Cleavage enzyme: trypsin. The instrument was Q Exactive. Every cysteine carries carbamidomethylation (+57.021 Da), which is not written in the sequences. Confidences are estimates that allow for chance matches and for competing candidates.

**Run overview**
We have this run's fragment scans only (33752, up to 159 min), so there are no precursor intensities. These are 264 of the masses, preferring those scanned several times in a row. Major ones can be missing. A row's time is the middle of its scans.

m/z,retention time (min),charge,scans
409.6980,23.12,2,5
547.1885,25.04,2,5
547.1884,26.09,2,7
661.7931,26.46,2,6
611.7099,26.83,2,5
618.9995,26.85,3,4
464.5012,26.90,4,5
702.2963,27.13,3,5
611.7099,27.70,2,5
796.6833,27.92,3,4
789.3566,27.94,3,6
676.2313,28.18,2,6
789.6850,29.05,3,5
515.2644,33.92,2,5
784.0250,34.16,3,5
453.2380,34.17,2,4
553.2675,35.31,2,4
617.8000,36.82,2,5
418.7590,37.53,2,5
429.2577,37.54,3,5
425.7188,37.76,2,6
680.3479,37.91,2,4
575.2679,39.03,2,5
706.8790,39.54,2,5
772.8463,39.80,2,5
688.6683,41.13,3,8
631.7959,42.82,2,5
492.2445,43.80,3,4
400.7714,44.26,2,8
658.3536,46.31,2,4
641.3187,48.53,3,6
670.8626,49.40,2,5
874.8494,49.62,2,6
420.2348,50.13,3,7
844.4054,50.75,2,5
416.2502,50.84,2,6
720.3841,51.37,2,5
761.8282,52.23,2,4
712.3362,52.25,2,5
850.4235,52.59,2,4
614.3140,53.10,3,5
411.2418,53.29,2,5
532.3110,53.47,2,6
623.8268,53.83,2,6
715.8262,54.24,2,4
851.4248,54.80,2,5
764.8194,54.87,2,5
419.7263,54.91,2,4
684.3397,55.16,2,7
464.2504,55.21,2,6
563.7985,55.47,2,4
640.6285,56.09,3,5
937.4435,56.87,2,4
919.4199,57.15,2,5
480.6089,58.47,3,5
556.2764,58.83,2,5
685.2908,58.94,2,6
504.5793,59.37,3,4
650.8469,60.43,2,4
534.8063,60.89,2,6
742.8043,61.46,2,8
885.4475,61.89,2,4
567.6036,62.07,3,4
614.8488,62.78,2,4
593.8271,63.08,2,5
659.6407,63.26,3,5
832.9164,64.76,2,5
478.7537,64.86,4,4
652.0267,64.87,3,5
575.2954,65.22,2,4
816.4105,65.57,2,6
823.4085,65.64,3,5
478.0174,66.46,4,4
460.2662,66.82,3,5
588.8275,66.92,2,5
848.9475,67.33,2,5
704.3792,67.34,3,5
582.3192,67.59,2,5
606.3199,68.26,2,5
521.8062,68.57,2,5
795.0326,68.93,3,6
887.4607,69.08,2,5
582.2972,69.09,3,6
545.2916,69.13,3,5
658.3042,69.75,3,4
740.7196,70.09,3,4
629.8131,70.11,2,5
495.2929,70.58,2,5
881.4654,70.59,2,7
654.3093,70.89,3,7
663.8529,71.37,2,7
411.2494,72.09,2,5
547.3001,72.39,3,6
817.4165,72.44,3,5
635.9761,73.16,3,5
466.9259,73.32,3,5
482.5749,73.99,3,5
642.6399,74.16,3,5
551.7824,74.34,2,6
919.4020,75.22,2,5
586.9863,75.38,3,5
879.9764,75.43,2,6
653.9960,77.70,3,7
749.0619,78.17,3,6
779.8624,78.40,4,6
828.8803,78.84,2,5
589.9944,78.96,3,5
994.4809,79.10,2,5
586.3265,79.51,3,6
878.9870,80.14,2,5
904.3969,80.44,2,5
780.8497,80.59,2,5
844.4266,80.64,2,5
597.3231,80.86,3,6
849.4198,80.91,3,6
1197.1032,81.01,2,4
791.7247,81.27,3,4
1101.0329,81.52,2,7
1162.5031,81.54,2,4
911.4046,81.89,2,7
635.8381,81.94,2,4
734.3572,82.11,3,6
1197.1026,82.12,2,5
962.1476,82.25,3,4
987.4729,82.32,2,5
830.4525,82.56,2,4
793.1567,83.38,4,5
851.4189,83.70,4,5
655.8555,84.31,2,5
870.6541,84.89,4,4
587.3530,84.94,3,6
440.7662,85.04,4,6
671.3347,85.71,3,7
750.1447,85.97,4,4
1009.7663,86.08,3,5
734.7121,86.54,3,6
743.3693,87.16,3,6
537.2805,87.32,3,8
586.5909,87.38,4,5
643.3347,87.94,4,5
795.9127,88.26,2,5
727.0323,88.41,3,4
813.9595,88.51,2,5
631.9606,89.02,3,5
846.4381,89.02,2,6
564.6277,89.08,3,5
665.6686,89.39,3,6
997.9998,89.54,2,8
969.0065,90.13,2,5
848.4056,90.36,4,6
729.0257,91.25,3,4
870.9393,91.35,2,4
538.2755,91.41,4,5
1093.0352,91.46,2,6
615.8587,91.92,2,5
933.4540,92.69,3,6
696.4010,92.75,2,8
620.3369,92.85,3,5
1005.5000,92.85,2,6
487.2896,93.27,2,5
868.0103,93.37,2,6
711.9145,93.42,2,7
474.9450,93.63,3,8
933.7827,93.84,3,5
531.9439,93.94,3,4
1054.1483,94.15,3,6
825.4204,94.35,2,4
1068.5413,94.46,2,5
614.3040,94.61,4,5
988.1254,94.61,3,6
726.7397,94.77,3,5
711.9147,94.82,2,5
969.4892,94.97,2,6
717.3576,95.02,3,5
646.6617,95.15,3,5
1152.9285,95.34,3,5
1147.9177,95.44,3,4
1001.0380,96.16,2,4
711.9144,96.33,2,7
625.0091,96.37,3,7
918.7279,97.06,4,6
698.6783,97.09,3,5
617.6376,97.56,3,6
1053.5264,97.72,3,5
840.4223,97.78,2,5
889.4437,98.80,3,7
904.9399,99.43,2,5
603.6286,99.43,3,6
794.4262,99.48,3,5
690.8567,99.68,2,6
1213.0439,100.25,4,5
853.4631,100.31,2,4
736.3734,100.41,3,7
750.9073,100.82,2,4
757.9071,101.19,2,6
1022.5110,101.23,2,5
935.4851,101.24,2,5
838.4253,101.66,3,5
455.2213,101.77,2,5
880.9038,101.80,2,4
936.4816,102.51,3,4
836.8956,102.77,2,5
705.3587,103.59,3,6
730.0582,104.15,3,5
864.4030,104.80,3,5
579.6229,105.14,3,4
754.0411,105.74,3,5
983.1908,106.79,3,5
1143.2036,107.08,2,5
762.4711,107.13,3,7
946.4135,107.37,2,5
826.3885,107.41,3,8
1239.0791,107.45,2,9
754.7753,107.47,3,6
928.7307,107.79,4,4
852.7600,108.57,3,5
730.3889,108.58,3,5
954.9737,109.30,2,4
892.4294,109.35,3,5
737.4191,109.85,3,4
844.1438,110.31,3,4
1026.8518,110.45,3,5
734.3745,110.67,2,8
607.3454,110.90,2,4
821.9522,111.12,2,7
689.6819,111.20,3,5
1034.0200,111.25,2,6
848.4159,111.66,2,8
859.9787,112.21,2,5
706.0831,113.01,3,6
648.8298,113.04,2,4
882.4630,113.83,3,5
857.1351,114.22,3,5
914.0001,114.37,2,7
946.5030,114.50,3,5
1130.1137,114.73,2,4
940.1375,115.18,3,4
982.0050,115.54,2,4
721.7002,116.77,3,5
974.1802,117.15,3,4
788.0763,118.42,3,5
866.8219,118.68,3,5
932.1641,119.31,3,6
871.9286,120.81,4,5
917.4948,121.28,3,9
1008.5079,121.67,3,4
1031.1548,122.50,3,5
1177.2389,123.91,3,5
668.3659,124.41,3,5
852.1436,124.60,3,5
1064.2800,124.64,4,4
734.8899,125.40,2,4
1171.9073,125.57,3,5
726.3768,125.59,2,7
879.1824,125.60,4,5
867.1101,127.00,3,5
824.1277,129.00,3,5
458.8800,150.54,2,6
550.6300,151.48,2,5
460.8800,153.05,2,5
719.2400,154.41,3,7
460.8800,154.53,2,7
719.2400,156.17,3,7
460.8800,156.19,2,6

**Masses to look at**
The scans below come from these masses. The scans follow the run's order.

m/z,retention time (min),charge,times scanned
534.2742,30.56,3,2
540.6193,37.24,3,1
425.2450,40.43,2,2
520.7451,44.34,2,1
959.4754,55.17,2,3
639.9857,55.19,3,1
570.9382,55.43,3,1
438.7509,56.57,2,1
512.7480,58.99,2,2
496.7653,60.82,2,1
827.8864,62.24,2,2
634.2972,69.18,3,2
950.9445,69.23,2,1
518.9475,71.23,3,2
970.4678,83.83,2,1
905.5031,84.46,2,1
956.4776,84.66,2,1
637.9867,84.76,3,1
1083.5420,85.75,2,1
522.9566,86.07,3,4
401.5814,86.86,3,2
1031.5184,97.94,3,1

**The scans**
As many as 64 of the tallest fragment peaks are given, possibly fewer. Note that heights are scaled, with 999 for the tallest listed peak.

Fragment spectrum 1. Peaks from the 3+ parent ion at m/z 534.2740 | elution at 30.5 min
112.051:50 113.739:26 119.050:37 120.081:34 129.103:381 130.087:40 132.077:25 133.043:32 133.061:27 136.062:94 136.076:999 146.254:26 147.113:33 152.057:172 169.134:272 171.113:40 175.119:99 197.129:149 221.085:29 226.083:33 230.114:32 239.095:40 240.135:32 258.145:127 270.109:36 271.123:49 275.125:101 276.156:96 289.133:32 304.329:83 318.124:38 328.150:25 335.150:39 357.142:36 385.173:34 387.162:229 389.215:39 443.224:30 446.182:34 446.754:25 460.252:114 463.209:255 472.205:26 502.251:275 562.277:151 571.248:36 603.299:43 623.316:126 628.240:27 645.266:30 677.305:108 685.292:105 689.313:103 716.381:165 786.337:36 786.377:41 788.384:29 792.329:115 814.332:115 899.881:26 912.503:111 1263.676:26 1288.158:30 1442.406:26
Peptide: HHQSQAPVLTPEEK
Match confidence: 0.99
Annotation:
112.051 50 ?
113.739 26 ?
119.050 37 ?
120.081 34 ?
129.103 381 y1-H2O+
130.087 40 y1-NH3+
132.077 25 ?
133.043 32 ?
133.061 27 ?
136.062 94 ?
136.076 999 ?
146.254 26 ?
147.113 33 y1+
152.057 172 ?
169.134 272 ?
171.113 40 ?
175.119 99 ?
197.129 149 ?
221.085 29 ?
226.083 33 ?
230.114 32 ?
239.095 40 ?
240.135 32 ?
258.145 127 y2-H2O+
270.109 36 ?
271.123 49 ?
275.125 101 b2+
276.156 96 y2+
289.133 32 ?
304.329 83 ?
318.124 38 ?
328.150 25 int. TPE
335.150 39 ?
357.142 36 ?
385.173 34 b3-H2O+
387.162 229 ?
389.215 39 ?
443.224 30 b8++
446.182 34 ?
446.754 25 ?
460.252 114 ?
463.209 255 ?
472.205 26 b4-H2O+
502.251 275 y4+
562.277 151 ?
571.248 36 ?
603.299 43 y5+
623.316 126 ?
628.240 27 ?
645.266 30 ?
677.305 108 ?
685.292 105 ?
689.313 103 b6+
716.381 165 y6+
786.337 36 ?
786.377 41 ?
788.384 29 ?
792.329 115 ?
814.332 115 ?
899.881 26 ?
912.503 111 y8+
1263.676 26 ?
1288.158 30 ?
1442.406 26 ?
Probably mixed in: RDDPSNEYYANQK [z=3] - b3+ 387.162, y3+ 389.215, y4+ 460.252, b5+ 571.248, y5+ 623.316, b6+ 685.292, y6+ 786.377, b7+ 814.332

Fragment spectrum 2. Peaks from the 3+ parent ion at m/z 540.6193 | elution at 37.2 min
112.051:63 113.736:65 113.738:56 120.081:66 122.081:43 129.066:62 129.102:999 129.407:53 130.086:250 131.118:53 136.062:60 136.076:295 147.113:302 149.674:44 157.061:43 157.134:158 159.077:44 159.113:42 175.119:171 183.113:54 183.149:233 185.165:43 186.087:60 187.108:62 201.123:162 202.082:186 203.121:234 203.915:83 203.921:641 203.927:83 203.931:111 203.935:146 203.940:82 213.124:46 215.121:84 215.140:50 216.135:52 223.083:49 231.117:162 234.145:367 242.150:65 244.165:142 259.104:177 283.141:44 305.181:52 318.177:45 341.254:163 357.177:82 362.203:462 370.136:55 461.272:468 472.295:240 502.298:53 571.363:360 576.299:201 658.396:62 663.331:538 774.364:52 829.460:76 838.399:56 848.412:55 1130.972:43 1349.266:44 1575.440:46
Peptide: KIVMVSNGQSDVGASK
Match confidence: 0.99
Annotation:
112.051 63 ?
113.736 65 ?
113.738 56 ?
120.081 66 ?
122.081 43 ?
129.066 62 ?
129.102 999 y1-H2O+
129.407 53 ?
130.086 250 y1-NH3+
131.118 53 ?
136.062 60 ?
136.076 295 ?
147.113 302 y1+
149.674 44 ?
157.061 43 ?
157.134 158 ?
159.077 44 ?
159.113 42 ?
175.119 171 ?
183.113 54 ?
183.149 233 ?
185.165 43 ?
186.087 60 ?
187.108 62 ?
201.123 162 ?
202.082 186 ?
203.121 234 ?
203.915 83 ?
203.921 641 ?
203.927 83 ?
203.931 111 ?
203.935 146 ?
203.940 82 ?
213.124 46 ?
215.121 84 ?
215.140 50 ?
216.135 52 y2-H2O+
223.083 49 ?
231.117 162 ?
234.145 367 y2+
242.150 65 ?
244.165 142 ?
259.104 177 int. SNG
283.141 44 ?
305.181 52 y3+
318.177 45 ?
341.254 163 b3+
357.177 82 ?
362.203 462 y4+
370.136 55 ?
461.272 468 y5+
472.295 240 b4+
502.298 53 ?
571.363 360 b5+
576.299 201 y6+
658.396 62 b6+
663.331 538 y7+
774.364 52 y8-NH3+
829.460 76 b8+
838.399 56 ?
848.412 55 y9+
1130.972 43 ?
1349.266 44 ?
1575.440 46 ?

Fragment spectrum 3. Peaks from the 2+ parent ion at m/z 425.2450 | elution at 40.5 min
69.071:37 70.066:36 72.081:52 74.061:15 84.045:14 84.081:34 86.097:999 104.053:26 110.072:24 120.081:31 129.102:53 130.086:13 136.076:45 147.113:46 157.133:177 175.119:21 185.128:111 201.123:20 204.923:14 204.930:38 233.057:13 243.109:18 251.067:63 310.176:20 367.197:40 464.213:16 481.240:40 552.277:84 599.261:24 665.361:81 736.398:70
Peptide: IAIANGYK
Match confidence: 0.70
Other contenders: IALANGYK (confidence 0.30)
These differ only by I and L, which have the same mass.
Annotation for the first candidate:
69.071 37 ?
70.066 36 ?
72.081 52 ?
74.061 15 ?
84.045 14 ?
84.081 34 K-NH3 immonium
86.097 999 L/I immonium
104.053 26 ?
110.072 24 ?
120.081 31 ?
129.102 53 y1-H2O+
130.086 13 y1-NH3+
136.076 45 Y immonium
147.113 46 y1+
157.133 177 a2+
175.119 21 ?
185.128 111 b2+
201.123 20 ?
204.923 14 ?
204.930 38 ?
233.057 13 ?
243.109 18 int. ANG
251.067 63 ?
310.176 20 y2+
367.197 40 y3+
464.213 16 y4-NH3+
481.240 40 y4+
552.277 84 y5+
599.261 24 ?
665.361 81 y6+
736.398 70 y7+

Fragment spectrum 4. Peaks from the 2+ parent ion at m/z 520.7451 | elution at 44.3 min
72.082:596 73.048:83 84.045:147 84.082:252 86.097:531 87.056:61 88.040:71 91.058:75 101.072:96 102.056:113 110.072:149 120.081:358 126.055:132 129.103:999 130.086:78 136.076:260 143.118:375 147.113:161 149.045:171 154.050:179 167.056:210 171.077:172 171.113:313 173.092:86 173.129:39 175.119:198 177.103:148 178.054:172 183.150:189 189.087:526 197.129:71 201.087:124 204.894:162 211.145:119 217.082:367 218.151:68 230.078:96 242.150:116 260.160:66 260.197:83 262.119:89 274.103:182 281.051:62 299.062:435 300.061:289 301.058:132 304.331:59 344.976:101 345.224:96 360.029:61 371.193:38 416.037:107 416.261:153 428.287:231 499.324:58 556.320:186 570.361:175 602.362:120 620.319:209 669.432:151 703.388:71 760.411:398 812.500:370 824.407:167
Peptide: SEGFGM(ox)AGLR
Match confidence: 0.80
Annotation:
72.082 596 ?
73.048 83 ?
84.045 147 E-H2O immonium
84.082 252 ?
86.097 531 L/I immonium
87.056 61 ?
88.040 71 ?
91.058 75 ?
101.072 96 ?
102.056 113 E immonium
110.072 149 ?
120.081 358 F immonium
126.055 132 ?
129.103 999 ?
130.086 78 ?
136.076 260 ?
143.118 375 ?
147.113 161 ?
149.045 171 ?
154.050 179 ?
167.056 210 ?
171.077 172 ?
171.113 313 ?
173.092 86 ?
173.129 39 ?
175.119 198 y1+
177.103 148 ?
178.054 172 ?
183.150 189 ?
189.087 526 a2+
197.129 71 ?
201.087 124 ?
204.894 162 ?
211.145 119 ?
217.082 367 b2+
218.151 68 ?
230.078 96 ?
242.150 116 int. AGL
260.160 66 ?
260.197 83 ?
262.119 89 int. GFG
274.103 182 b3+
281.051 62 ?
299.062 435 ?
300.061 289 ?
301.058 132 ?
304.331 59 ?
344.976 101 ?
345.224 96 y3+
360.029 61 ?
371.193 38 ?
416.037 107 ?
416.261 153 y4+
428.287 231 ?
499.324 58 ?
556.320 186 y6-CH4SO+
570.361 175 ?
602.362 120 ?
620.319 209 y6+
669.432 151 ?
703.388 71 y7-CH4SO+
760.411 398 y8-CH4SO+
812.500 370 ?
824.407 167 y8+

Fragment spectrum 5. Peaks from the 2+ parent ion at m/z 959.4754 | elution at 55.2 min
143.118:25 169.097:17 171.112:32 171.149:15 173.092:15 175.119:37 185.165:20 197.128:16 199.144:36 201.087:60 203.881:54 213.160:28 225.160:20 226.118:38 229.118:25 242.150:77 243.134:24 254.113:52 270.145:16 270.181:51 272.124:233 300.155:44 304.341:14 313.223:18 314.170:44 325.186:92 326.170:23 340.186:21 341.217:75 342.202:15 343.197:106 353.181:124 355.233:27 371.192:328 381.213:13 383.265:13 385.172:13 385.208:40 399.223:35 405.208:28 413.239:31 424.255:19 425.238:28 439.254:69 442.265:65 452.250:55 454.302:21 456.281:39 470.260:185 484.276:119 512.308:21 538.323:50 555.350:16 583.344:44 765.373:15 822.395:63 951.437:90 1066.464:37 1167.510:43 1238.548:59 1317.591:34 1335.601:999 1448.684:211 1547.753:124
Peptide: EAAVVLPATDEGSSSVTER
Match confidence: 0.99
Annotation:
143.118 25 int. AV-CO
169.097 17 int. PA
171.112 32 int. AV
171.149 15 int. VV-CO
173.092 15 a2+
175.119 37 y1+
185.165 20 int. VL-CO
197.128 16 ?
199.144 36 int. VV
201.087 60 b2+
203.881 54 ?
213.160 28 int. VL
225.160 20 ?
226.118 38 ?
229.118 25 ?
242.150 77 int. AAV
243.134 24 ?
254.113 52 b3-H2O+
270.145 16 int. PAT
270.181 51 int. AVV
272.124 233 b3+
300.155 44 ?
304.341 14 ?
313.223 18 ?
314.170 44 ?
325.186 92 ?
326.170 23 ?
340.186 21 ?
341.217 75 int. AAVV
342.202 15 ?
343.197 106 a4+
353.181 124 b4-H2O+
355.233 27 ?
371.192 328 b4+
381.213 13 ?
383.265 13 int. AVVL
385.172 13 int. PATD
385.208 40 ?
399.223 35 ?
405.208 28 y3+
413.239 31 ?
424.255 19 ?
425.238 28 ?
439.254 69 ?
442.265 65 a5+
452.250 55 b5-H2O+
454.302 21 ?
456.281 39 ?
470.260 185 b5+
484.276 119 ?
512.308 21 ?
538.323 50 ?
555.350 16 a6+
583.344 44 b6+
765.373 15 y7+
822.395 63 y8+
951.437 90 y9+
1066.464 37 y10+
1167.510 43 y11+
1238.548 59 y12+
1317.591 34 y13-H2O+
1335.601 999 y13+
1448.684 211 y14+
1547.753 124 y15+

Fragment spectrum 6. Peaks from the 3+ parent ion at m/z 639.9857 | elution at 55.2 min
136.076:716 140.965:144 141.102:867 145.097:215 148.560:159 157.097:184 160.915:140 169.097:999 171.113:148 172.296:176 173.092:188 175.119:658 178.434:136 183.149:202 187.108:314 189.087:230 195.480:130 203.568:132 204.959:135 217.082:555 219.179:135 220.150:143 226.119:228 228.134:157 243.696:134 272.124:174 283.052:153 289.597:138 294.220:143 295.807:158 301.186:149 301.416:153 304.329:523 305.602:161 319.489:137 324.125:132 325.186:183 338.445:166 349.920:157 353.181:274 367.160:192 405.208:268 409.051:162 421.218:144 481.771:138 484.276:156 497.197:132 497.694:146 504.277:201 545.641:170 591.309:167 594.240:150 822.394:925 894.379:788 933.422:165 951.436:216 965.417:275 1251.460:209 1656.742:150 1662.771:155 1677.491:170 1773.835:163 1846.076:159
Same neutral mass as scan 5, at another charge and at about the same time. The peaks in common include that scan's b3+, y1+, y3+, y8+ and y9+.
Peptide: EAAVVLPATDEGSSSVTER
Match confidence: 0.90
Annotation:
136.076 716 ?
140.965 144 ?
141.102 867 ?
145.097 215 ?
148.560 159 ?
157.097 184 ?
160.915 140 ?
169.097 999 ?
171.113 148 ?
172.296 176 ?
173.092 188 a2+
175.119 658 y1+
178.434 136 ?
183.149 202 ?
187.108 314 ?
189.087 230 ?
195.480 130 ?
203.568 132 ?
204.959 135 ?
217.082 555 ?
219.179 135 ?
220.150 143 ?
226.119 228 ?
228.134 157 ?
243.696 134 ?
272.124 174 b3+
283.052 153 ?
289.597 138 ?
294.220 143 ?
295.807 158 ?
301.186 149 ?
301.416 153 ?
304.329 523 ?
305.602 161 ?
319.489 137 ?
324.125 132 ?
325.186 183 ?
338.445 166 ?
349.920 157 ?
353.181 274 b4-H2O+
367.160 192 ?
405.208 268 y3+
409.051 162 ?
421.218 144 ?
481.771 138 ?
484.276 156 ?
497.197 132 ?
497.694 146 ?
504.277 201 y4+
545.641 170 ?
591.309 167 y5+
594.240 150 ?
822.394 925 y8+
894.379 788 ?
933.422 165 y9-H2O+
951.436 216 y9+
965.417 275 ?
1251.460 209 ?
1656.742 150 ?
1662.771 155 ?
1677.491 170 ?
1773.835 163 ?
1846.076 159 ?

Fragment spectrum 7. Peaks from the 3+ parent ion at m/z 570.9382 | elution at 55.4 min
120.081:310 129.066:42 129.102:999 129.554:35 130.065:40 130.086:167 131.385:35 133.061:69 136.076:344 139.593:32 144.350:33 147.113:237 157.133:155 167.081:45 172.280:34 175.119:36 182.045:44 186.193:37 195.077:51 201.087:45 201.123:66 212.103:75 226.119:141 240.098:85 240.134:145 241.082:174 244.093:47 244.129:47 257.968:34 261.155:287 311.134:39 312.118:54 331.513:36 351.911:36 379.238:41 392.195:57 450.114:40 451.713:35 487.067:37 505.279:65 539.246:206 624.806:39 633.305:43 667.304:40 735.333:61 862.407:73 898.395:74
Peptide: unknown

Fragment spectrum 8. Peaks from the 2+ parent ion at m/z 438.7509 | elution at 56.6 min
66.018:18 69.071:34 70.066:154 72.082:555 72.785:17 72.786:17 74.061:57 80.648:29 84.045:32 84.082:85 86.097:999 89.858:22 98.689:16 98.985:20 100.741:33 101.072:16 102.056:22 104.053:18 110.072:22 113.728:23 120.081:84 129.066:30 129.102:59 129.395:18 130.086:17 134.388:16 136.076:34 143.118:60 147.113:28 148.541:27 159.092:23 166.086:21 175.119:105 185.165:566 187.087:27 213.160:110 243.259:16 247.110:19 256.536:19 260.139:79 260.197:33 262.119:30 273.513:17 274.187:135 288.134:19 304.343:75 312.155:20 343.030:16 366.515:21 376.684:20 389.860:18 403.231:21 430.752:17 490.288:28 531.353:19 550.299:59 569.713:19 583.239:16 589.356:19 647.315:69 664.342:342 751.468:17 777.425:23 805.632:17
Peptide: VINFEVR
Match confidence: 0.99
Annotation:
66.018 18 ?
69.071 34 ?
70.066 154 ?
72.082 555 V immonium
72.785 17 ?
72.786 17 ?
74.061 57 ?
80.648 29 ?
84.045 32 E-H2O immonium
84.082 85 ?
86.097 999 L/I immonium
89.858 22 ?
98.689 16 ?
98.985 20 ?
100.741 33 ?
101.072 16 ?
102.056 22 E immonium
104.053 18 ?
110.072 22 ?
113.728 23 ?
120.081 84 F immonium
129.066 30 ?
129.102 59 ?
129.395 18 ?
130.086 17 ?
134.388 16 ?
136.076 34 ?
143.118 60 ?
147.113 28 ?
148.541 27 ?
159.092 23 ?
166.086 21 ?
175.119 105 y1+
185.165 566 a2+
187.087 27 ?
213.160 110 b2+
243.259 16 ?
247.110 19 ?
256.536 19 ?
260.139 79 ?
260.197 33 ?
262.119 30 int. NF
273.513 17 ?
274.187 135 y2+
288.134 19 ?
304.343 75 ?
312.155 20 ?
343.030 16 ?
366.515 21 ?
376.684 20 ?
389.860 18 ?
403.231 21 y3+
430.752 17 ?
490.288 28 ?
531.353 19 ?
550.299 59 y4+
569.713 19 ?
583.239 16 ?
589.356 19 ?
647.315 69 y5-NH3+
664.342 342 y5+
751.468 17 ?
777.425 23 y6+
805.632 17 ?

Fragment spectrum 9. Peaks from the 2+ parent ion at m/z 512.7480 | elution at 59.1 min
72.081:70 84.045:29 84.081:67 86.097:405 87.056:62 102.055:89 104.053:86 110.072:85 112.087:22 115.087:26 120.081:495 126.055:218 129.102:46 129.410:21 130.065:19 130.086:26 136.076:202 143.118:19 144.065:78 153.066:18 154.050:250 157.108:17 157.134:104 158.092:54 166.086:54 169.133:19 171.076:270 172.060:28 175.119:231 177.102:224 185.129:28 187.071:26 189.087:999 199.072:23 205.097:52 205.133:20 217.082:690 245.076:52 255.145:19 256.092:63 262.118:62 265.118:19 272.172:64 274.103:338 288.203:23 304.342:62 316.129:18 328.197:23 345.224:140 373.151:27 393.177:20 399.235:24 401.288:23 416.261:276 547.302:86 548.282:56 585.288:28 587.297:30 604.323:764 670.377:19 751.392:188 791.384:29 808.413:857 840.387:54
Peptide: SEGFGMAGLR
Match confidence: 0.99
Annotation:
72.081 70 ?
84.045 29 E-H2O immonium
84.081 67 ?
86.097 405 L/I immonium
87.056 62 ?
102.055 89 E immonium
104.053 86 M immonium
110.072 85 ?
112.087 22 R-NH3 immonium
115.087 26 ?
120.081 495 F immonium
126.055 218 ?
129.102 46 ?
129.410 21 ?
130.065 19 ?
130.086 26 ?
136.076 202 ?
143.118 19 ?
144.065 78 ?
153.066 18 ?
154.050 250 ?
157.108 17 y1-H2O+
157.134 104 ?
158.092 54 y1-NH3+
166.086 54 ?
169.133 19 ?
171.076 270 ?
172.060 28 ?
175.119 231 y1+
177.102 224 int. GF-CO
185.129 28 ?
187.071 26 int. EG
189.087 999 a2+
199.072 23 b2-H2O+
205.097 52 int. GF
205.133 20 ?
217.082 690 b2+
245.076 52 ?
255.145 19 ?
256.092 63 b3-H2O+
262.118 62 int. GFG
265.118 19 ?
272.172 64 ?
274.103 338 b3+
288.203 23 y2+
304.342 62 ?
316.129 18 ?
328.197 23 y3-NH3+
345.224 140 y3+
373.151 27 ?
393.177 20 ?
399.235 24 y4-NH3+
401.288 23 ?
416.261 276 y4+
547.302 86 y5+
548.282 56 ?
585.288 28 ?
587.297 30 y6-NH3+
604.323 764 y6+
670.377 19 ?
751.392 188 y7+
791.384 29 y8-NH3+
808.413 857 y8+
840.387 54 ?

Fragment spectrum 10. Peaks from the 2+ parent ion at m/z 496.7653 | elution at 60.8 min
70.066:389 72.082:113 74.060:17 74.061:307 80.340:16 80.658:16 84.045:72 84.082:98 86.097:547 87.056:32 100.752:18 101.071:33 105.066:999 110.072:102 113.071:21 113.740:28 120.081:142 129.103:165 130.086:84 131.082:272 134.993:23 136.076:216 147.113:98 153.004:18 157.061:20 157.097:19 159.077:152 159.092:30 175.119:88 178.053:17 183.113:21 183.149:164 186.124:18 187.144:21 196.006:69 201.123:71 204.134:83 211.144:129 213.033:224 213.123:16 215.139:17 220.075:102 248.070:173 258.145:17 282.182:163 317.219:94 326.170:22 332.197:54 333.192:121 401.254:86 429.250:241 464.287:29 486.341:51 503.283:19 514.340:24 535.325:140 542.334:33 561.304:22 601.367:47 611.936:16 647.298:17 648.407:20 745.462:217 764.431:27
Peptide: SCPIAFIGK
Match confidence: 0.99
Annotation:
70.066 389 P immonium
72.082 113 ?
74.060 17 ?
74.061 307 ?
80.340 16 ?
80.658 16 ?
84.045 72 ?
84.082 98 K-NH3 immonium
86.097 547 L/I immonium
87.056 32 ?
100.752 18 ?
101.071 33 ?
105.066 999 ?
110.072 102 ?
113.071 21 ?
113.740 28 ?
120.081 142 F immonium
129.103 165 y1-H2O+
130.086 84 y1-NH3+
131.082 272 ?
134.993 23 ?
136.076 216 ?
147.113 98 y1+
153.004 18 ?
157.061 20 ?
157.097 19 ?
159.077 152 ?
159.092 30 ?
175.119 88 ?
178.053 17 ?
183.113 21 ?
183.149 164 ?
186.124 18 y2-H2O+
187.144 21 ?
196.006 69 ?
201.123 71 ?
204.134 83 y2+
211.144 129 ?
213.033 224 ?
213.123 16 ?
215.139 17 ?
220.075 102 a2+
248.070 173 b2+
258.145 17 ?
282.182 163 int. PIA
317.219 94 y3+
326.170 22 ?
332.197 54 int. IAF
333.192 121 ?
401.254 86 ?
429.250 241 int. PIAF
464.287 29 y4+
486.341 51 ?
503.283 19 ?
514.340 24 ?
535.325 140 y5+
542.334 33 int. PIAFI
561.304 22 ?
601.367 47 ?
611.936 16 ?
647.298 17 ?
648.407 20 y6+
745.462 217 y7+
764.431 27 ?

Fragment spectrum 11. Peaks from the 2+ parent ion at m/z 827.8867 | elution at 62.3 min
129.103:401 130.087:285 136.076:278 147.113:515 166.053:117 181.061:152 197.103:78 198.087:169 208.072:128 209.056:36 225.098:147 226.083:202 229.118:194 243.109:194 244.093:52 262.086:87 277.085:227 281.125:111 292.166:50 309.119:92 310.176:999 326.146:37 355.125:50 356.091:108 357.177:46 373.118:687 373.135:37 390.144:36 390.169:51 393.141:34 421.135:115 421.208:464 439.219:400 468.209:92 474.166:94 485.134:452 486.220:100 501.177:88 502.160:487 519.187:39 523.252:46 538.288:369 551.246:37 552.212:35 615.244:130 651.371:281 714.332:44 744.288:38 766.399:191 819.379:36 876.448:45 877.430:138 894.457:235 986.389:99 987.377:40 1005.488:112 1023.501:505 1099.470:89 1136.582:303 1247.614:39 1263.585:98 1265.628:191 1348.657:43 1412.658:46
Peptide: QNM(ox)ELEQDIVEYK
Match confidence: 0.99
Annotation:
129.103 401 y1-H2O+
130.087 285 y1-NH3+
136.076 278 Y immonium
147.113 515 y1+
166.053 117 ?
181.061 152 ?
197.103 78 ?
198.087 169 ?
208.072 128 ?
209.056 36 ?
225.098 147 b2-H2O+
226.083 202 b2-NH3+
229.118 194 int. DI
243.109 194 b2+
244.093 52 int. QD
262.086 87 int. NM(ox)
277.085 227 int. M(ox)E
281.125 111 ?
292.166 50 y2-H2O+
309.119 92 ?
310.176 999 y2+
326.146 37 b3-CH4SO+
355.125 50 int. EQD-H2O
356.091 108 ?
357.177 46 int. QDI
373.118 687 b3-NH3+
373.135 37 int. EQD
390.144 36 b3+
390.169 51 int. M(ox)EL
393.141 34 ?
421.135 115 ?
421.208 464 y3-H2O+
439.219 400 y3+
468.209 92 ?
474.166 94 ?
485.134 452 ?
486.220 100 int. LEQD
501.177 88 b4-H2O+
502.160 487 b4-NH3+
519.187 39 b4+
523.252 46 ?
538.288 369 y4+
551.246 37 ?
552.212 35 ?
615.244 130 b5-NH3+
651.371 281 y5+
714.332 44 ?
744.288 38 b6-NH3+
766.399 191 y6+
819.379 36 precursor-NH3++
876.448 45 y7-H2O+
877.430 138 y7-NH3+
894.457 235 y7+
986.389 99 b8-H2O+
987.377 40 b8-NH3+
1005.488 112 y8-H2O+
1023.501 505 y8+
1099.470 89 b9-H2O+
1136.582 303 y9+
1247.614 39 y10-H2O+
1263.585 98 ?
1265.628 191 y10+
1348.657 43 y11-CH4SO+
1412.658 46 y11+

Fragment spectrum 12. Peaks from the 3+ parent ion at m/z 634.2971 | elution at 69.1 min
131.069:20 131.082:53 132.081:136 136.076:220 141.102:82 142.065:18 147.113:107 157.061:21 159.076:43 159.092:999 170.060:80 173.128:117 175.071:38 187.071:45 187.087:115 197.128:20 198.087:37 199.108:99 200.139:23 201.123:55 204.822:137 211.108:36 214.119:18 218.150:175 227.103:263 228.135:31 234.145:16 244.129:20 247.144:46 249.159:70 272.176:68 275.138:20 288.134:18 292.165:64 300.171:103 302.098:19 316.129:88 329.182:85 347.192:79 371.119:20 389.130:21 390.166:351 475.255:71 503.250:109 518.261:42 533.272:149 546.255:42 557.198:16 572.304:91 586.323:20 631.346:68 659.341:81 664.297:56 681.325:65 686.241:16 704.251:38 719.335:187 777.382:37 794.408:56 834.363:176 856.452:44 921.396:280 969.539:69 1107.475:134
Peptide: YKPEYIWSDGEWEAK
Match confidence: 0.99
Annotation:
131.069 20 ?
131.082 53 ?
132.081 136 ?
136.076 220 Y immonium
141.102 82 ?
142.065 18 ?
147.113 107 y1+
157.061 21 ?
159.076 43 int. GE-CO
159.092 999 W immonium
170.060 80 ?
173.128 117 ?
175.071 38 ?
187.071 45 int. GE
187.087 115 ?
197.128 20 ?
198.087 37 ?
199.108 99 int. PE-CO
200.139 23 y2-H2O+
201.123 55 y2-NH3+
204.822 137 ?
211.108 36 ?
214.119 18 ?
218.150 175 y2+
227.103 263 int. PE
228.135 31 ?
234.145 16 ?
244.129 20 ?
247.144 46 ?
249.159 70 ?
272.176 68 int. IW-CO
275.138 20 b2-NH3+
288.134 18 int. EW-CO
292.165 64 b2+
300.171 103 int. IW
302.098 19 int. DGE
316.129 88 int. EW
329.182 85 y3-H2O+
347.192 79 y3+
371.119 20 ?
389.130 21 int. SDGE
390.166 351 int. PEY
475.255 71 ?
503.250 109 int. PEYI
518.261 42 b4+
533.272 149 y4+
546.255 42 ?
557.198 16 ?
572.304 91 ?
586.323 20 ?
631.346 68 ?
659.341 81 ?
664.297 56 b5-NH3+
681.325 65 b5+
686.241 16 ?
704.251 38 ?
719.335 187 y6+
777.382 37 b6-NH3+
794.408 56 b6+
834.363 176 y7+
856.452 44 ?
921.396 280 y8+
969.539 69 ?
1107.475 134 y9+

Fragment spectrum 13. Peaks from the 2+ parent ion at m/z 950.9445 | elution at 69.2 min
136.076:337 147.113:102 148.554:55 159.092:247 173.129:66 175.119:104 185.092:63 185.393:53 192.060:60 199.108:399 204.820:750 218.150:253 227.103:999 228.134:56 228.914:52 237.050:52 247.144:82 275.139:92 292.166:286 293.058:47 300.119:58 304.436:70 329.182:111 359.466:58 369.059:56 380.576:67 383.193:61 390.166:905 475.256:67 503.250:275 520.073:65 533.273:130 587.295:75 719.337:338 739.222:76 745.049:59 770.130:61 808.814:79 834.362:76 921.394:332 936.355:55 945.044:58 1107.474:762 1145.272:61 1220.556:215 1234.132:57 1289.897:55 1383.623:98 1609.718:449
The same neutral mass as scan 12, in a different charge state and at about the same time. The peaks in common include scan 12's b2+, y1+, y2+, y4+, y6+, y7+, y8+ and y9+.
Peptide: YKPEYIWSDGEWEAK
Match confidence: 0.99
Annotation:
136.076 337 Y immonium
147.113 102 y1+
148.554 55 ?
159.092 247 W immonium
173.129 66 ?
175.119 104 ?
185.092 63 ?
185.393 53 ?
192.060 60 ?
199.108 399 int. PE-CO
204.820 750 ?
218.150 253 y2+
227.103 999 int. PE
228.134 56 ?
228.914 52 ?
237.050 52 ?
247.144 82 ?
275.139 92 b2-NH3+
292.166 286 b2+
293.058 47 ?
300.119 58 ?
304.436 70 ?
329.182 111 y3-H2O+
359.466 58 ?
369.059 56 ?
380.576 67 ?
383.193 61 ?
390.166 905 int. PEY
475.256 67 ?
503.250 275 int. PEYI
520.073 65 ?
533.273 130 y4+
587.295 75 ?
719.337 338 y6+
739.222 76 ?
745.049 59 ?
770.130 61 ?
808.814 79 ?
834.362 76 y7+
921.394 332 y8+
936.355 55 ?
945.044 58 ?
1107.474 762 y9+
1145.272 61 ?
1220.556 215 y10+
1234.132 57 ?
1289.897 55 ?
1383.623 98 y11+
1609.718 449 y13+

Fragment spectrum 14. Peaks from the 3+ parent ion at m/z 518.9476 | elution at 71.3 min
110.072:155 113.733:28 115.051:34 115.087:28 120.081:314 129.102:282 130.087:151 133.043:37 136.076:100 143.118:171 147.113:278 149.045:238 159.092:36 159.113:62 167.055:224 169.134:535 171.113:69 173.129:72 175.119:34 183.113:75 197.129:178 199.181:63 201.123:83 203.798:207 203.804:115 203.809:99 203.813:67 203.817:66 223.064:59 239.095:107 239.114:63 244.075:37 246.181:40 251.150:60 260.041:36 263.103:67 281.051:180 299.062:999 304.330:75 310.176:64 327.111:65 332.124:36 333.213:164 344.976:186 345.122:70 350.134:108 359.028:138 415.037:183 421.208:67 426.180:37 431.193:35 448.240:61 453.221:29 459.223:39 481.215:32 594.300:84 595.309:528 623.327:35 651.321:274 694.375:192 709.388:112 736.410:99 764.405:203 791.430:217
Peptide: GGQTHLGLPVFDSVK
Match confidence: 0.99
Annotation:
110.072 155 H immonium
113.733 28 ?
115.051 34 b2+
115.087 28 ?
120.081 314 F immonium
129.102 282 y1-H2O+
130.087 151 y1-NH3+
133.043 37 ?
136.076 100 ?
143.118 171 ?
147.113 278 y1+
149.045 238 ?
159.092 36 ?
159.113 62 ?
167.055 224 ?
169.134 535 ?
171.113 69 ?
173.129 72 ?
175.119 34 ?
183.113 75 ?
197.129 178 ?
199.181 63 ?
201.123 83 ?
203.798 207 ?
203.804 115 ?
203.809 99 ?
203.813 67 ?
203.817 66 ?
223.064 59 ?
239.095 107 ?
239.114 63 ?
244.075 37 ?
246.181 40 y2+
251.150 60 ?
260.041 36 ?
263.103 67 ?
281.051 180 ?
299.062 999 ?
304.330 75 ?
310.176 64 ?
327.111 65 ?
332.124 36 int. FDS-H2O
333.213 164 y3+
344.976 186 ?
345.122 70 ?
350.134 108 int. FDS
359.028 138 ?
415.037 183 ?
421.208 67 ?
426.180 37 ?
431.193 35 ?
448.240 61 y4+
453.221 29 a5+
459.223 39 int. PVFD
481.215 32 b5+
594.300 84 b6+
595.309 528 y5+
623.327 35 a7+
651.321 274 b7+
694.375 192 y6+
709.388 112 ?
736.410 99 a8+
764.405 203 b8+
791.430 217 y7+

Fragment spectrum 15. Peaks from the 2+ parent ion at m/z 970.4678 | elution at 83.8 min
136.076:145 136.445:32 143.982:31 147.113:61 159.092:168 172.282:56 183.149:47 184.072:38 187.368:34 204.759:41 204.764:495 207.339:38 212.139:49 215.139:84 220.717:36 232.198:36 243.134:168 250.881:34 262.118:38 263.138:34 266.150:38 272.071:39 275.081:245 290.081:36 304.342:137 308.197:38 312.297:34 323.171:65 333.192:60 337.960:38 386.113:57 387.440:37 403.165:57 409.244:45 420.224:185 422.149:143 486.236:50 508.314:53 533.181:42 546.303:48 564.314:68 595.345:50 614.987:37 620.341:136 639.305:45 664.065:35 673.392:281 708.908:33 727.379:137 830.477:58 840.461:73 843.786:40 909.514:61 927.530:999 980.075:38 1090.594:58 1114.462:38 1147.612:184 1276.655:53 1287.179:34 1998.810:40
Peptide: IECNFEGYPPITVSWK
Match confidence: 0.99
Annotation:
136.076 145 Y immonium
136.445 32 ?
143.982 31 ?
147.113 61 y1+
159.092 168 W immonium
172.282 56 ?
183.149 47 ?
184.072 38 ?
187.368 34 ?
204.759 41 ?
204.764 495 ?
207.339 38 ?
212.139 49 ?
215.139 84 a2+
220.717 36 ?
232.198 36 ?
243.134 168 b2+
250.881 34 ?
262.118 38 int. NF
263.138 34 ?
266.150 38 ?
272.071 39 int. EC-H2O
275.081 245 int. CN
290.081 36 int. EC
304.342 137 ?
308.197 38 int. PPI
312.297 34 ?
323.171 65 ?
333.192 60 y2+
337.960 38 ?
386.113 57 ?
387.440 37 ?
403.165 57 b3+
409.244 45 int. PPIT
420.224 185 y3+
422.149 143 int. CNF
486.236 50 ?
508.314 53 int. PPITV
533.181 42 ?
546.303 48 ?
564.314 68 ?
595.345 50 int. PPITVS
614.987 37 ?
620.341 136 y5+
639.305 45 ?
664.065 35 ?
673.392 281 ?
708.908 33 ?
727.379 137 ?
830.477 58 y7+
840.461 73 ?
843.786 40 ?
909.514 61 y8-H2O+
927.530 999 y8+
980.075 38 ?
1090.594 58 y9+
1114.462 38 ?
1147.612 184 y10+
1276.655 53 y11+
1287.179 34 ?
1998.810 40 ?

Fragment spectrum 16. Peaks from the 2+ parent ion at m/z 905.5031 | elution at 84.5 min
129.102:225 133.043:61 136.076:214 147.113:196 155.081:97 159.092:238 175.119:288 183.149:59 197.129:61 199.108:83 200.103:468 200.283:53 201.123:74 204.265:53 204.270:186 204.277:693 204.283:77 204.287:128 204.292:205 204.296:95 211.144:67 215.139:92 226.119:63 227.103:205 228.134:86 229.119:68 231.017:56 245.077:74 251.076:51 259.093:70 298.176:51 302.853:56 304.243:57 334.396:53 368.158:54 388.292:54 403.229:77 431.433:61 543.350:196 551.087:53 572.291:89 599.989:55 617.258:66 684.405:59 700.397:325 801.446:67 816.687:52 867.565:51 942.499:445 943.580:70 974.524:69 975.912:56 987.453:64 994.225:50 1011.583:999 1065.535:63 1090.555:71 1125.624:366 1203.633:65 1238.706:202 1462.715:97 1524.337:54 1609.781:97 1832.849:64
Peptide: LTVEELNPLTPEVISR
Match confidence: 0.90
Annotation:
129.102 225 ?
133.043 61 ?
136.076 214 ?
147.113 196 ?
155.081 97 ?
159.092 238 ?
175.119 288 y1+
183.149 59 ?
197.129 61 b2-H2O+
199.108 83 ?
200.103 468 ?
200.283 53 ?
201.123 74 ?
204.265 53 ?
204.270 186 ?
204.277 693 ?
204.283 77 ?
204.287 128 ?
204.292 205 ?
204.296 95 ?
211.144 67 ?
215.139 92 b2+
226.119 63 ?
227.103 205 ?
228.134 86 ?
229.119 68 ?
231.017 56 ?
245.077 74 ?
251.076 51 ?
259.093 70 ?
298.176 51 ?
302.853 56 ?
304.243 57 ?
334.396 53 ?
368.158 54 ?
388.292 54 ?
403.229 77 ?
431.433 61 ?
543.350 196 ?
551.087 53 ?
572.291 89 b5+
599.989 55 ?
617.258 66 ?
684.405 59 ?
700.397 325 y6+
801.446 67 y7+
816.687 52 ?
867.565 51 ?
942.499 445 ?
943.580 70 ?
974.524 69 ?
975.912 56 ?
987.453 64 ?
994.225 50 ?
1011.583 999 y9+
1065.535 63 ?
1090.555 71 ?
1125.624 366 y10+
1203.633 65 ?
1238.706 202 y11+
1462.715 97 ?
1524.337 54 ?
1609.781 97 ?
1832.849 64 ?

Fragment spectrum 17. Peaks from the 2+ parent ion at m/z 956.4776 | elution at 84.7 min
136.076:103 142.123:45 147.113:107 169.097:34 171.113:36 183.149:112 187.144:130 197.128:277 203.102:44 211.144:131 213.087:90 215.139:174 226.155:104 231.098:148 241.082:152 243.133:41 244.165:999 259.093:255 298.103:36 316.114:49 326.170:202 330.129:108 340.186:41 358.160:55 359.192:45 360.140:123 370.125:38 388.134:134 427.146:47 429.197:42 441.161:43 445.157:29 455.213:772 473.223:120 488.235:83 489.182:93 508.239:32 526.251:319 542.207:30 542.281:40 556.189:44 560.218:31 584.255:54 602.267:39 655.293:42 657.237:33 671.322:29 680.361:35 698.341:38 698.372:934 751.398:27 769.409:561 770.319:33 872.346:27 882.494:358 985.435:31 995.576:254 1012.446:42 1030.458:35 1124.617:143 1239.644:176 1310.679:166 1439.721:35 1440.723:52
Peptide: LTEEEADELLAPIEDPK
Match confidence: 0.99
Annotation:
136.076 103 ?
142.123 45 ?
147.113 107 y1+
169.097 34 int. AP
171.113 36 ?
183.149 112 int. PI-CO
187.144 130 a2+
197.128 277 b2-H2O+
203.102 44 int. TE-CO
211.144 131 int. PI
213.087 90 int. DP
215.139 174 b2+
226.155 104 y2-H2O+
231.098 148 int. TE
241.082 152 int. EE-H2O
243.133 41 int. EL
244.165 999 y2+
259.093 255 int. EE
298.103 36 int. EAD-H2O
316.114 49 int. EAD
326.170 202 b3-H2O+
330.129 108 int. EEA
340.186 41 int. PIE
358.160 55 int. DEL
359.192 45 y3+
360.140 123 int. TEE
370.125 38 int. EEE-H2O
388.134 134 int. EEE
427.146 47 ?
429.197 42 int. ADEL
441.161 43 ?
445.157 29 int. EEAD
455.213 772 b4-H2O+
473.223 120 b4+
488.235 83 y4+
489.182 93 int. TEEE
508.239 32 ?
526.251 319 ?
542.207 30 ?
542.281 40 ?
556.189 44 ?
560.218 31 ?
584.255 54 b5-H2O+
602.267 39 b5+
655.293 42 b6-H2O+
657.237 33 ?
671.322 29 ?
680.361 35 y6-H2O+
698.341 38 ?
698.372 934 y6+
751.398 27 y7-H2O+
769.409 561 y7+
770.319 33 b7-H2O+
872.346 27 ?
882.494 358 y8+
985.435 31 ?
995.576 254 y9+
1012.446 42 b9-H2O+
1030.458 35 b9+
1124.617 143 y10+
1239.644 176 y11+
1310.679 166 y12+
1439.721 35 y13+
1440.723 52 y13+ 13C

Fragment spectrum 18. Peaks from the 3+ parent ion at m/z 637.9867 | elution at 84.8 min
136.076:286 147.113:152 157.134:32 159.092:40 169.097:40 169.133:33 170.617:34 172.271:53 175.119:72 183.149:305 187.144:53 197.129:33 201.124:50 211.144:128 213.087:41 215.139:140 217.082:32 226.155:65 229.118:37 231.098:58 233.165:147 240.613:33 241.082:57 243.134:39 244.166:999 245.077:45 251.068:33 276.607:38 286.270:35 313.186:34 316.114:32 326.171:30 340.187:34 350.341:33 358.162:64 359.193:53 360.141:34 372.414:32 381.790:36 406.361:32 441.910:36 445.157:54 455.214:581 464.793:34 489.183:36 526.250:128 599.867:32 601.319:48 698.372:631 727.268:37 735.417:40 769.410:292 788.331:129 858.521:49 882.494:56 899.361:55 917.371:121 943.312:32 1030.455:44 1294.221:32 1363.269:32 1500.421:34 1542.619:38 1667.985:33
Same neutral mass as scan 17, at another charge and at about the same time. Shared peaks include that scan's b2+, b9+, y1+, y2+, y3+, y6+, y7+ and y8+.
Peptide: LTEEEADELLAPIEDPK
Match confidence: 0.99
Annotation:
136.076 286 ?
147.113 152 y1+
157.134 32 ?
159.092 40 ?
169.097 40 int. AP
169.133 33 ?
170.617 34 ?
172.271 53 ?
175.119 72 ?
183.149 305 int. PI-CO
187.144 53 a2+
197.129 33 b2-H2O+
201.124 50 ?
211.144 128 int. PI
213.087 41 int. DP
215.139 140 b2+
217.082 32 int. DE-CO
226.155 65 y2-H2O+
229.118 37 ?
231.098 58 int. TE
233.165 147 ?
240.613 33 ?
241.082 57 ?
243.134 39 int. EL
244.166 999 y2+
245.077 45 int. DE
251.068 33 ?
276.607 38 ?
286.270 35 ?
313.186 34 ?
316.114 32 int. EAD
326.171 30 b3-H2O+
340.187 34 int. PIE
350.341 33 ?
358.162 64 int. DEL
359.193 53 y3+
360.141 34 int. TEE
372.414 32 ?
381.790 36 ?
406.361 32 ?
441.910 36 ?
445.157 54 int. EEAD
455.214 581 b4-H2O+
464.793 34 ?
489.183 36 int. TEEE
526.250 128 ?
599.867 32 ?
601.319 48 y5+
698.372 631 y6+
727.268 37 ?
735.417 40 ?
769.410 292 y7+
788.331 129 b7+
858.521 49 ?
882.494 56 y8+
899.361 55 b8-H2O+
917.371 121 b8+
943.312 32 ?
1030.455 44 b9+
1294.221 32 ?
1363.269 32 ?
1500.421 34 ?
1542.619 38 ?
1667.985 33 ?

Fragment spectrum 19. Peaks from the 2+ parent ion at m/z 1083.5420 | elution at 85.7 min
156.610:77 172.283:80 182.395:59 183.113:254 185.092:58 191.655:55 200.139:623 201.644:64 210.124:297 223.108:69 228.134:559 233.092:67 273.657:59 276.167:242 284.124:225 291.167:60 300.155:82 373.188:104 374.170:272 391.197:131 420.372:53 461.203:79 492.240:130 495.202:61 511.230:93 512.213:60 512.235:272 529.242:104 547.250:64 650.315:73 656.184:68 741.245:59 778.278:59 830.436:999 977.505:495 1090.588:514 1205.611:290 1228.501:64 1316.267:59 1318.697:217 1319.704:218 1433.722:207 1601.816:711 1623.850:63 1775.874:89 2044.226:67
Peptide: QVYSSPADIDIFPGAISETR
Match confidence: 0.99
Annotation:
156.610 77 ?
172.283 80 ?
182.395 59 ?
183.113 254 ?
185.092 58 int. SP
191.655 55 ?
200.139 623 a2+
201.644 64 ?
210.124 297 b2-H2O+
223.108 69 ?
228.134 559 b2+
233.092 67 ?
273.657 59 ?
276.167 242 y2+
284.124 225 int. PAD
291.167 60 ?
300.155 82 int. ADI
373.188 104 b3-H2O+
374.170 272 b3-NH3+
391.197 131 b3+
420.372 53 ?
461.203 79 b4-NH3+
492.240 130 y4+
495.202 61 ?
511.230 93 ?
512.213 60 ?
512.235 272 int. PADID
529.242 104 ?
547.250 64 b5-H2O+
650.315 73 ?
656.184 68 ?
741.245 59 ?
778.278 59 ?
830.436 999 y8+
977.505 495 y9+
1090.588 514 y10+
1205.611 290 y11+
1228.501 64 ?
1316.267 59 ?
1318.697 217 y12+
1319.704 218 y12+ 13C
1433.722 207 ?
1601.816 711 y15+
1623.850 63 ?
1775.874 89 y17+
2044.226 67 ?

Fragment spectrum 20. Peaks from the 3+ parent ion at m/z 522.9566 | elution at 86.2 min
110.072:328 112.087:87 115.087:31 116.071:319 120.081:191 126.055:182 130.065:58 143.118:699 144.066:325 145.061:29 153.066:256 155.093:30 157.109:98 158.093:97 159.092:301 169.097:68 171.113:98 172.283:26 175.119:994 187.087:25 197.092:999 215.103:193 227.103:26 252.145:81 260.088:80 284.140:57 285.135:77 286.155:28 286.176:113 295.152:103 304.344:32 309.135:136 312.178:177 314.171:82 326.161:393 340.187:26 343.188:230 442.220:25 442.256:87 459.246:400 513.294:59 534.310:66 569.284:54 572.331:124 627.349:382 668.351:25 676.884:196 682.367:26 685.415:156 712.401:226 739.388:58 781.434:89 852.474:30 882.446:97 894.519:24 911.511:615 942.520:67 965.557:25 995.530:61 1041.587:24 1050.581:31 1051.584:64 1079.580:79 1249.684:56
Peptide: (ac)-TAVWRPELLFHR
Match confidence: 0.99
Annotation:
110.072 328 H immonium
112.087 87 R-NH3 immonium
115.087 31 ?
116.071 319 a1+
120.081 191 F immonium
126.055 182 ?
130.065 58 ?
143.118 699 int. AV-CO
144.066 325 b1+
145.061 29 ?
153.066 256 ?
155.093 30 ?
157.109 98 y1-H2O+
158.093 97 y1-NH3+
159.092 301 W immonium
169.097 68 ?
171.113 98 int. AV
172.283 26 ?
175.119 994 y1+
187.087 25 ?
197.092 999 b2-H2O+
215.103 193 b2+
227.103 26 int. PE
252.145 81 ?
260.088 80 ?
284.140 57 ?
285.135 77 int. FH
286.155 28 int. VW
286.176 113 a3+
295.152 103 y2-NH3+
304.344 32 ?
309.135 136 ?
312.178 177 y2+
314.171 82 b3+
326.161 393 ?
340.187 26 int. PEL
343.188 230 int. WR
442.220 25 y3-NH3+
442.256 87 int. VWR
459.246 400 y3+
513.294 59 int. AVWR
534.310 66 y8++
569.284 54 int. WRPE
572.331 124 y4+
627.349 382 y9++
668.351 25 ?
676.884 196 y10++
682.367 26 ?
685.415 156 y5+
712.401 226 y11++
739.388 58 ?
781.434 89 ?
852.474 30 ?
882.446 97 b7+
894.519 24 ?
911.511 615 y7+
942.520 67 ?
965.557 25 ?
995.530 61 b8+
1041.587 24 ?
1050.581 31 y8-NH3+
1051.584 64 ?
1079.580 79 ?
1249.684 56 ?

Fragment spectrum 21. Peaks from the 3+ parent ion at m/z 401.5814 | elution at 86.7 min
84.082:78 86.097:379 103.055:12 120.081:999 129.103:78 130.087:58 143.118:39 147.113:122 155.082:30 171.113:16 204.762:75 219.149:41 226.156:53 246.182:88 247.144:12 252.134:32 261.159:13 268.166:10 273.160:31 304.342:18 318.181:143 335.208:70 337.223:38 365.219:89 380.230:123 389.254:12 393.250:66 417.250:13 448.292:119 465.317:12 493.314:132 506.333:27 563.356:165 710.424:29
Peptide: KPPGIFGLFVK
Match confidence: 0.99
Annotation:
84.082 78 K-NH3 immonium
86.097 379 L/I immonium
103.055 12 ?
120.081 999 F immonium
129.103 78 y1-H2O+
130.087 58 y1-NH3+
143.118 39 int. GI-CO
147.113 122 y1+
155.082 30 int. PG
171.113 16 int. GI
204.762 75 ?
219.149 41 int. FV-CO
226.156 53 b2+
246.182 88 y2+
247.144 12 int. FV
252.134 32 int. PPG
261.159 13 int. IF
268.166 10 int. PGI
273.160 31 ?
304.342 18 ?
318.181 143 int. GIF
335.208 70 ?
337.223 38 ?
365.219 89 int. PPGI
380.230 123 b4+
389.254 12 ?
393.250 66 y3+
417.250 13 int. GLFV
448.292 119 ?
465.317 12 a5+
493.314 132 b5+
506.333 27 y4+
563.356 165 y5+
710.424 29 y6+

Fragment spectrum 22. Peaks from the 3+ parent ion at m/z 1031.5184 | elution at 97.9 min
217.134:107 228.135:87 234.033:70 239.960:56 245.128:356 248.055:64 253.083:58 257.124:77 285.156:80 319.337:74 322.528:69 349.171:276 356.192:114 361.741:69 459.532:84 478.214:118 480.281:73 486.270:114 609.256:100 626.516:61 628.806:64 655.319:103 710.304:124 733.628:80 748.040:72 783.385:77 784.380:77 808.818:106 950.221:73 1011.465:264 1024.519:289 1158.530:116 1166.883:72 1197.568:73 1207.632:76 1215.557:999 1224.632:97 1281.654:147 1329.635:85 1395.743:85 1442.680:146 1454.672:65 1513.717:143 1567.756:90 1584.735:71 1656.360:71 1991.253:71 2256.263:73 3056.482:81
Peptide: FQEHLQLQSIGINAANIGFSTLTMESDK
Match confidence: 0.99
Annotation:
217.134 107 ?
228.135 87 int. IN
234.033 70 ?
239.960 56 ?
245.128 356 ?
248.055 64 ?
253.083 58 ?
257.124 77 int. NAA
285.156 80 int. GIN
319.337 74 ?
322.528 69 ?
349.171 276 y3+
356.192 114 int. GINA
361.741 69 ?
459.532 84 ?
478.214 118 y4+
480.281 73 ?
486.270 114 ?
609.256 100 y5+
626.516 61 ?
628.806 64 ?
655.319 103 b5+
710.304 124 y6+
733.628 80 ?
748.040 72 ?
783.385 77 b6+
784.380 77 ?
808.818 106 ?
950.221 73 ?
1011.465 264 y9+
1024.519 289 b8+
1158.530 116 y10+
1166.883 72 ?
1197.568 73 ?
1207.632 76 ?
1215.557 999 y11+
1224.632 97 b10+
1281.654 147 b11+
1329.635 85 ?
1395.743 85 ?
1442.680 146 y13+
1454.672 65 ?
1513.717 143 y14+
1567.756 90 ?
1584.735 71 ?
1656.360 71 ?
1991.253 71 ?
2256.263 73 ?
3056.482 81 ?

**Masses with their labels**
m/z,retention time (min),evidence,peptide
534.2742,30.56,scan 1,HHQSQAPVLTPEEK
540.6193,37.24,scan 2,KIVMVSNGQSDVGASK
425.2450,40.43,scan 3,IAIANGYK (I or L uncertain)
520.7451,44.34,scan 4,SEGFGM(ox)AGLR (uncertain)
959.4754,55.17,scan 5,EAAVVLPATDEGSSSVTER
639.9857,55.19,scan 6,EAAVVLPATDEGSSSVTER
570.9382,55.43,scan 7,unknown
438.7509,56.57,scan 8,VINFEVR
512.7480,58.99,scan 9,SEGFGMAGLR
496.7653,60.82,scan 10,SCPIAFIGK
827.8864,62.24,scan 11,QNM(ox)ELEQDIVEYK
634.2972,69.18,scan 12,YKPEYIWSDGEWEAK
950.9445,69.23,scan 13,YKPEYIWSDGEWEAK
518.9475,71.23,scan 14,GGQTHLGLPVFDSVK
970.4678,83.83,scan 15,IECNFEGYPPITVSWK
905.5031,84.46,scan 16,LTVEELNPLTPEVISR
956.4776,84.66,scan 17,LTEEEADELLAPIEDPK
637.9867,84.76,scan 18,LTEEEADELLAPIEDPK
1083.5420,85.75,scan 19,QVYSSPADIDIFPGAISETR
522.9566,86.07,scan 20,(ac)-TAVWRPELLFHR
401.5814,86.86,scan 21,KPPGIFGLFVK
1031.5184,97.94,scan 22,FQEHLQLQSIGINAANIGFSTLTMESDK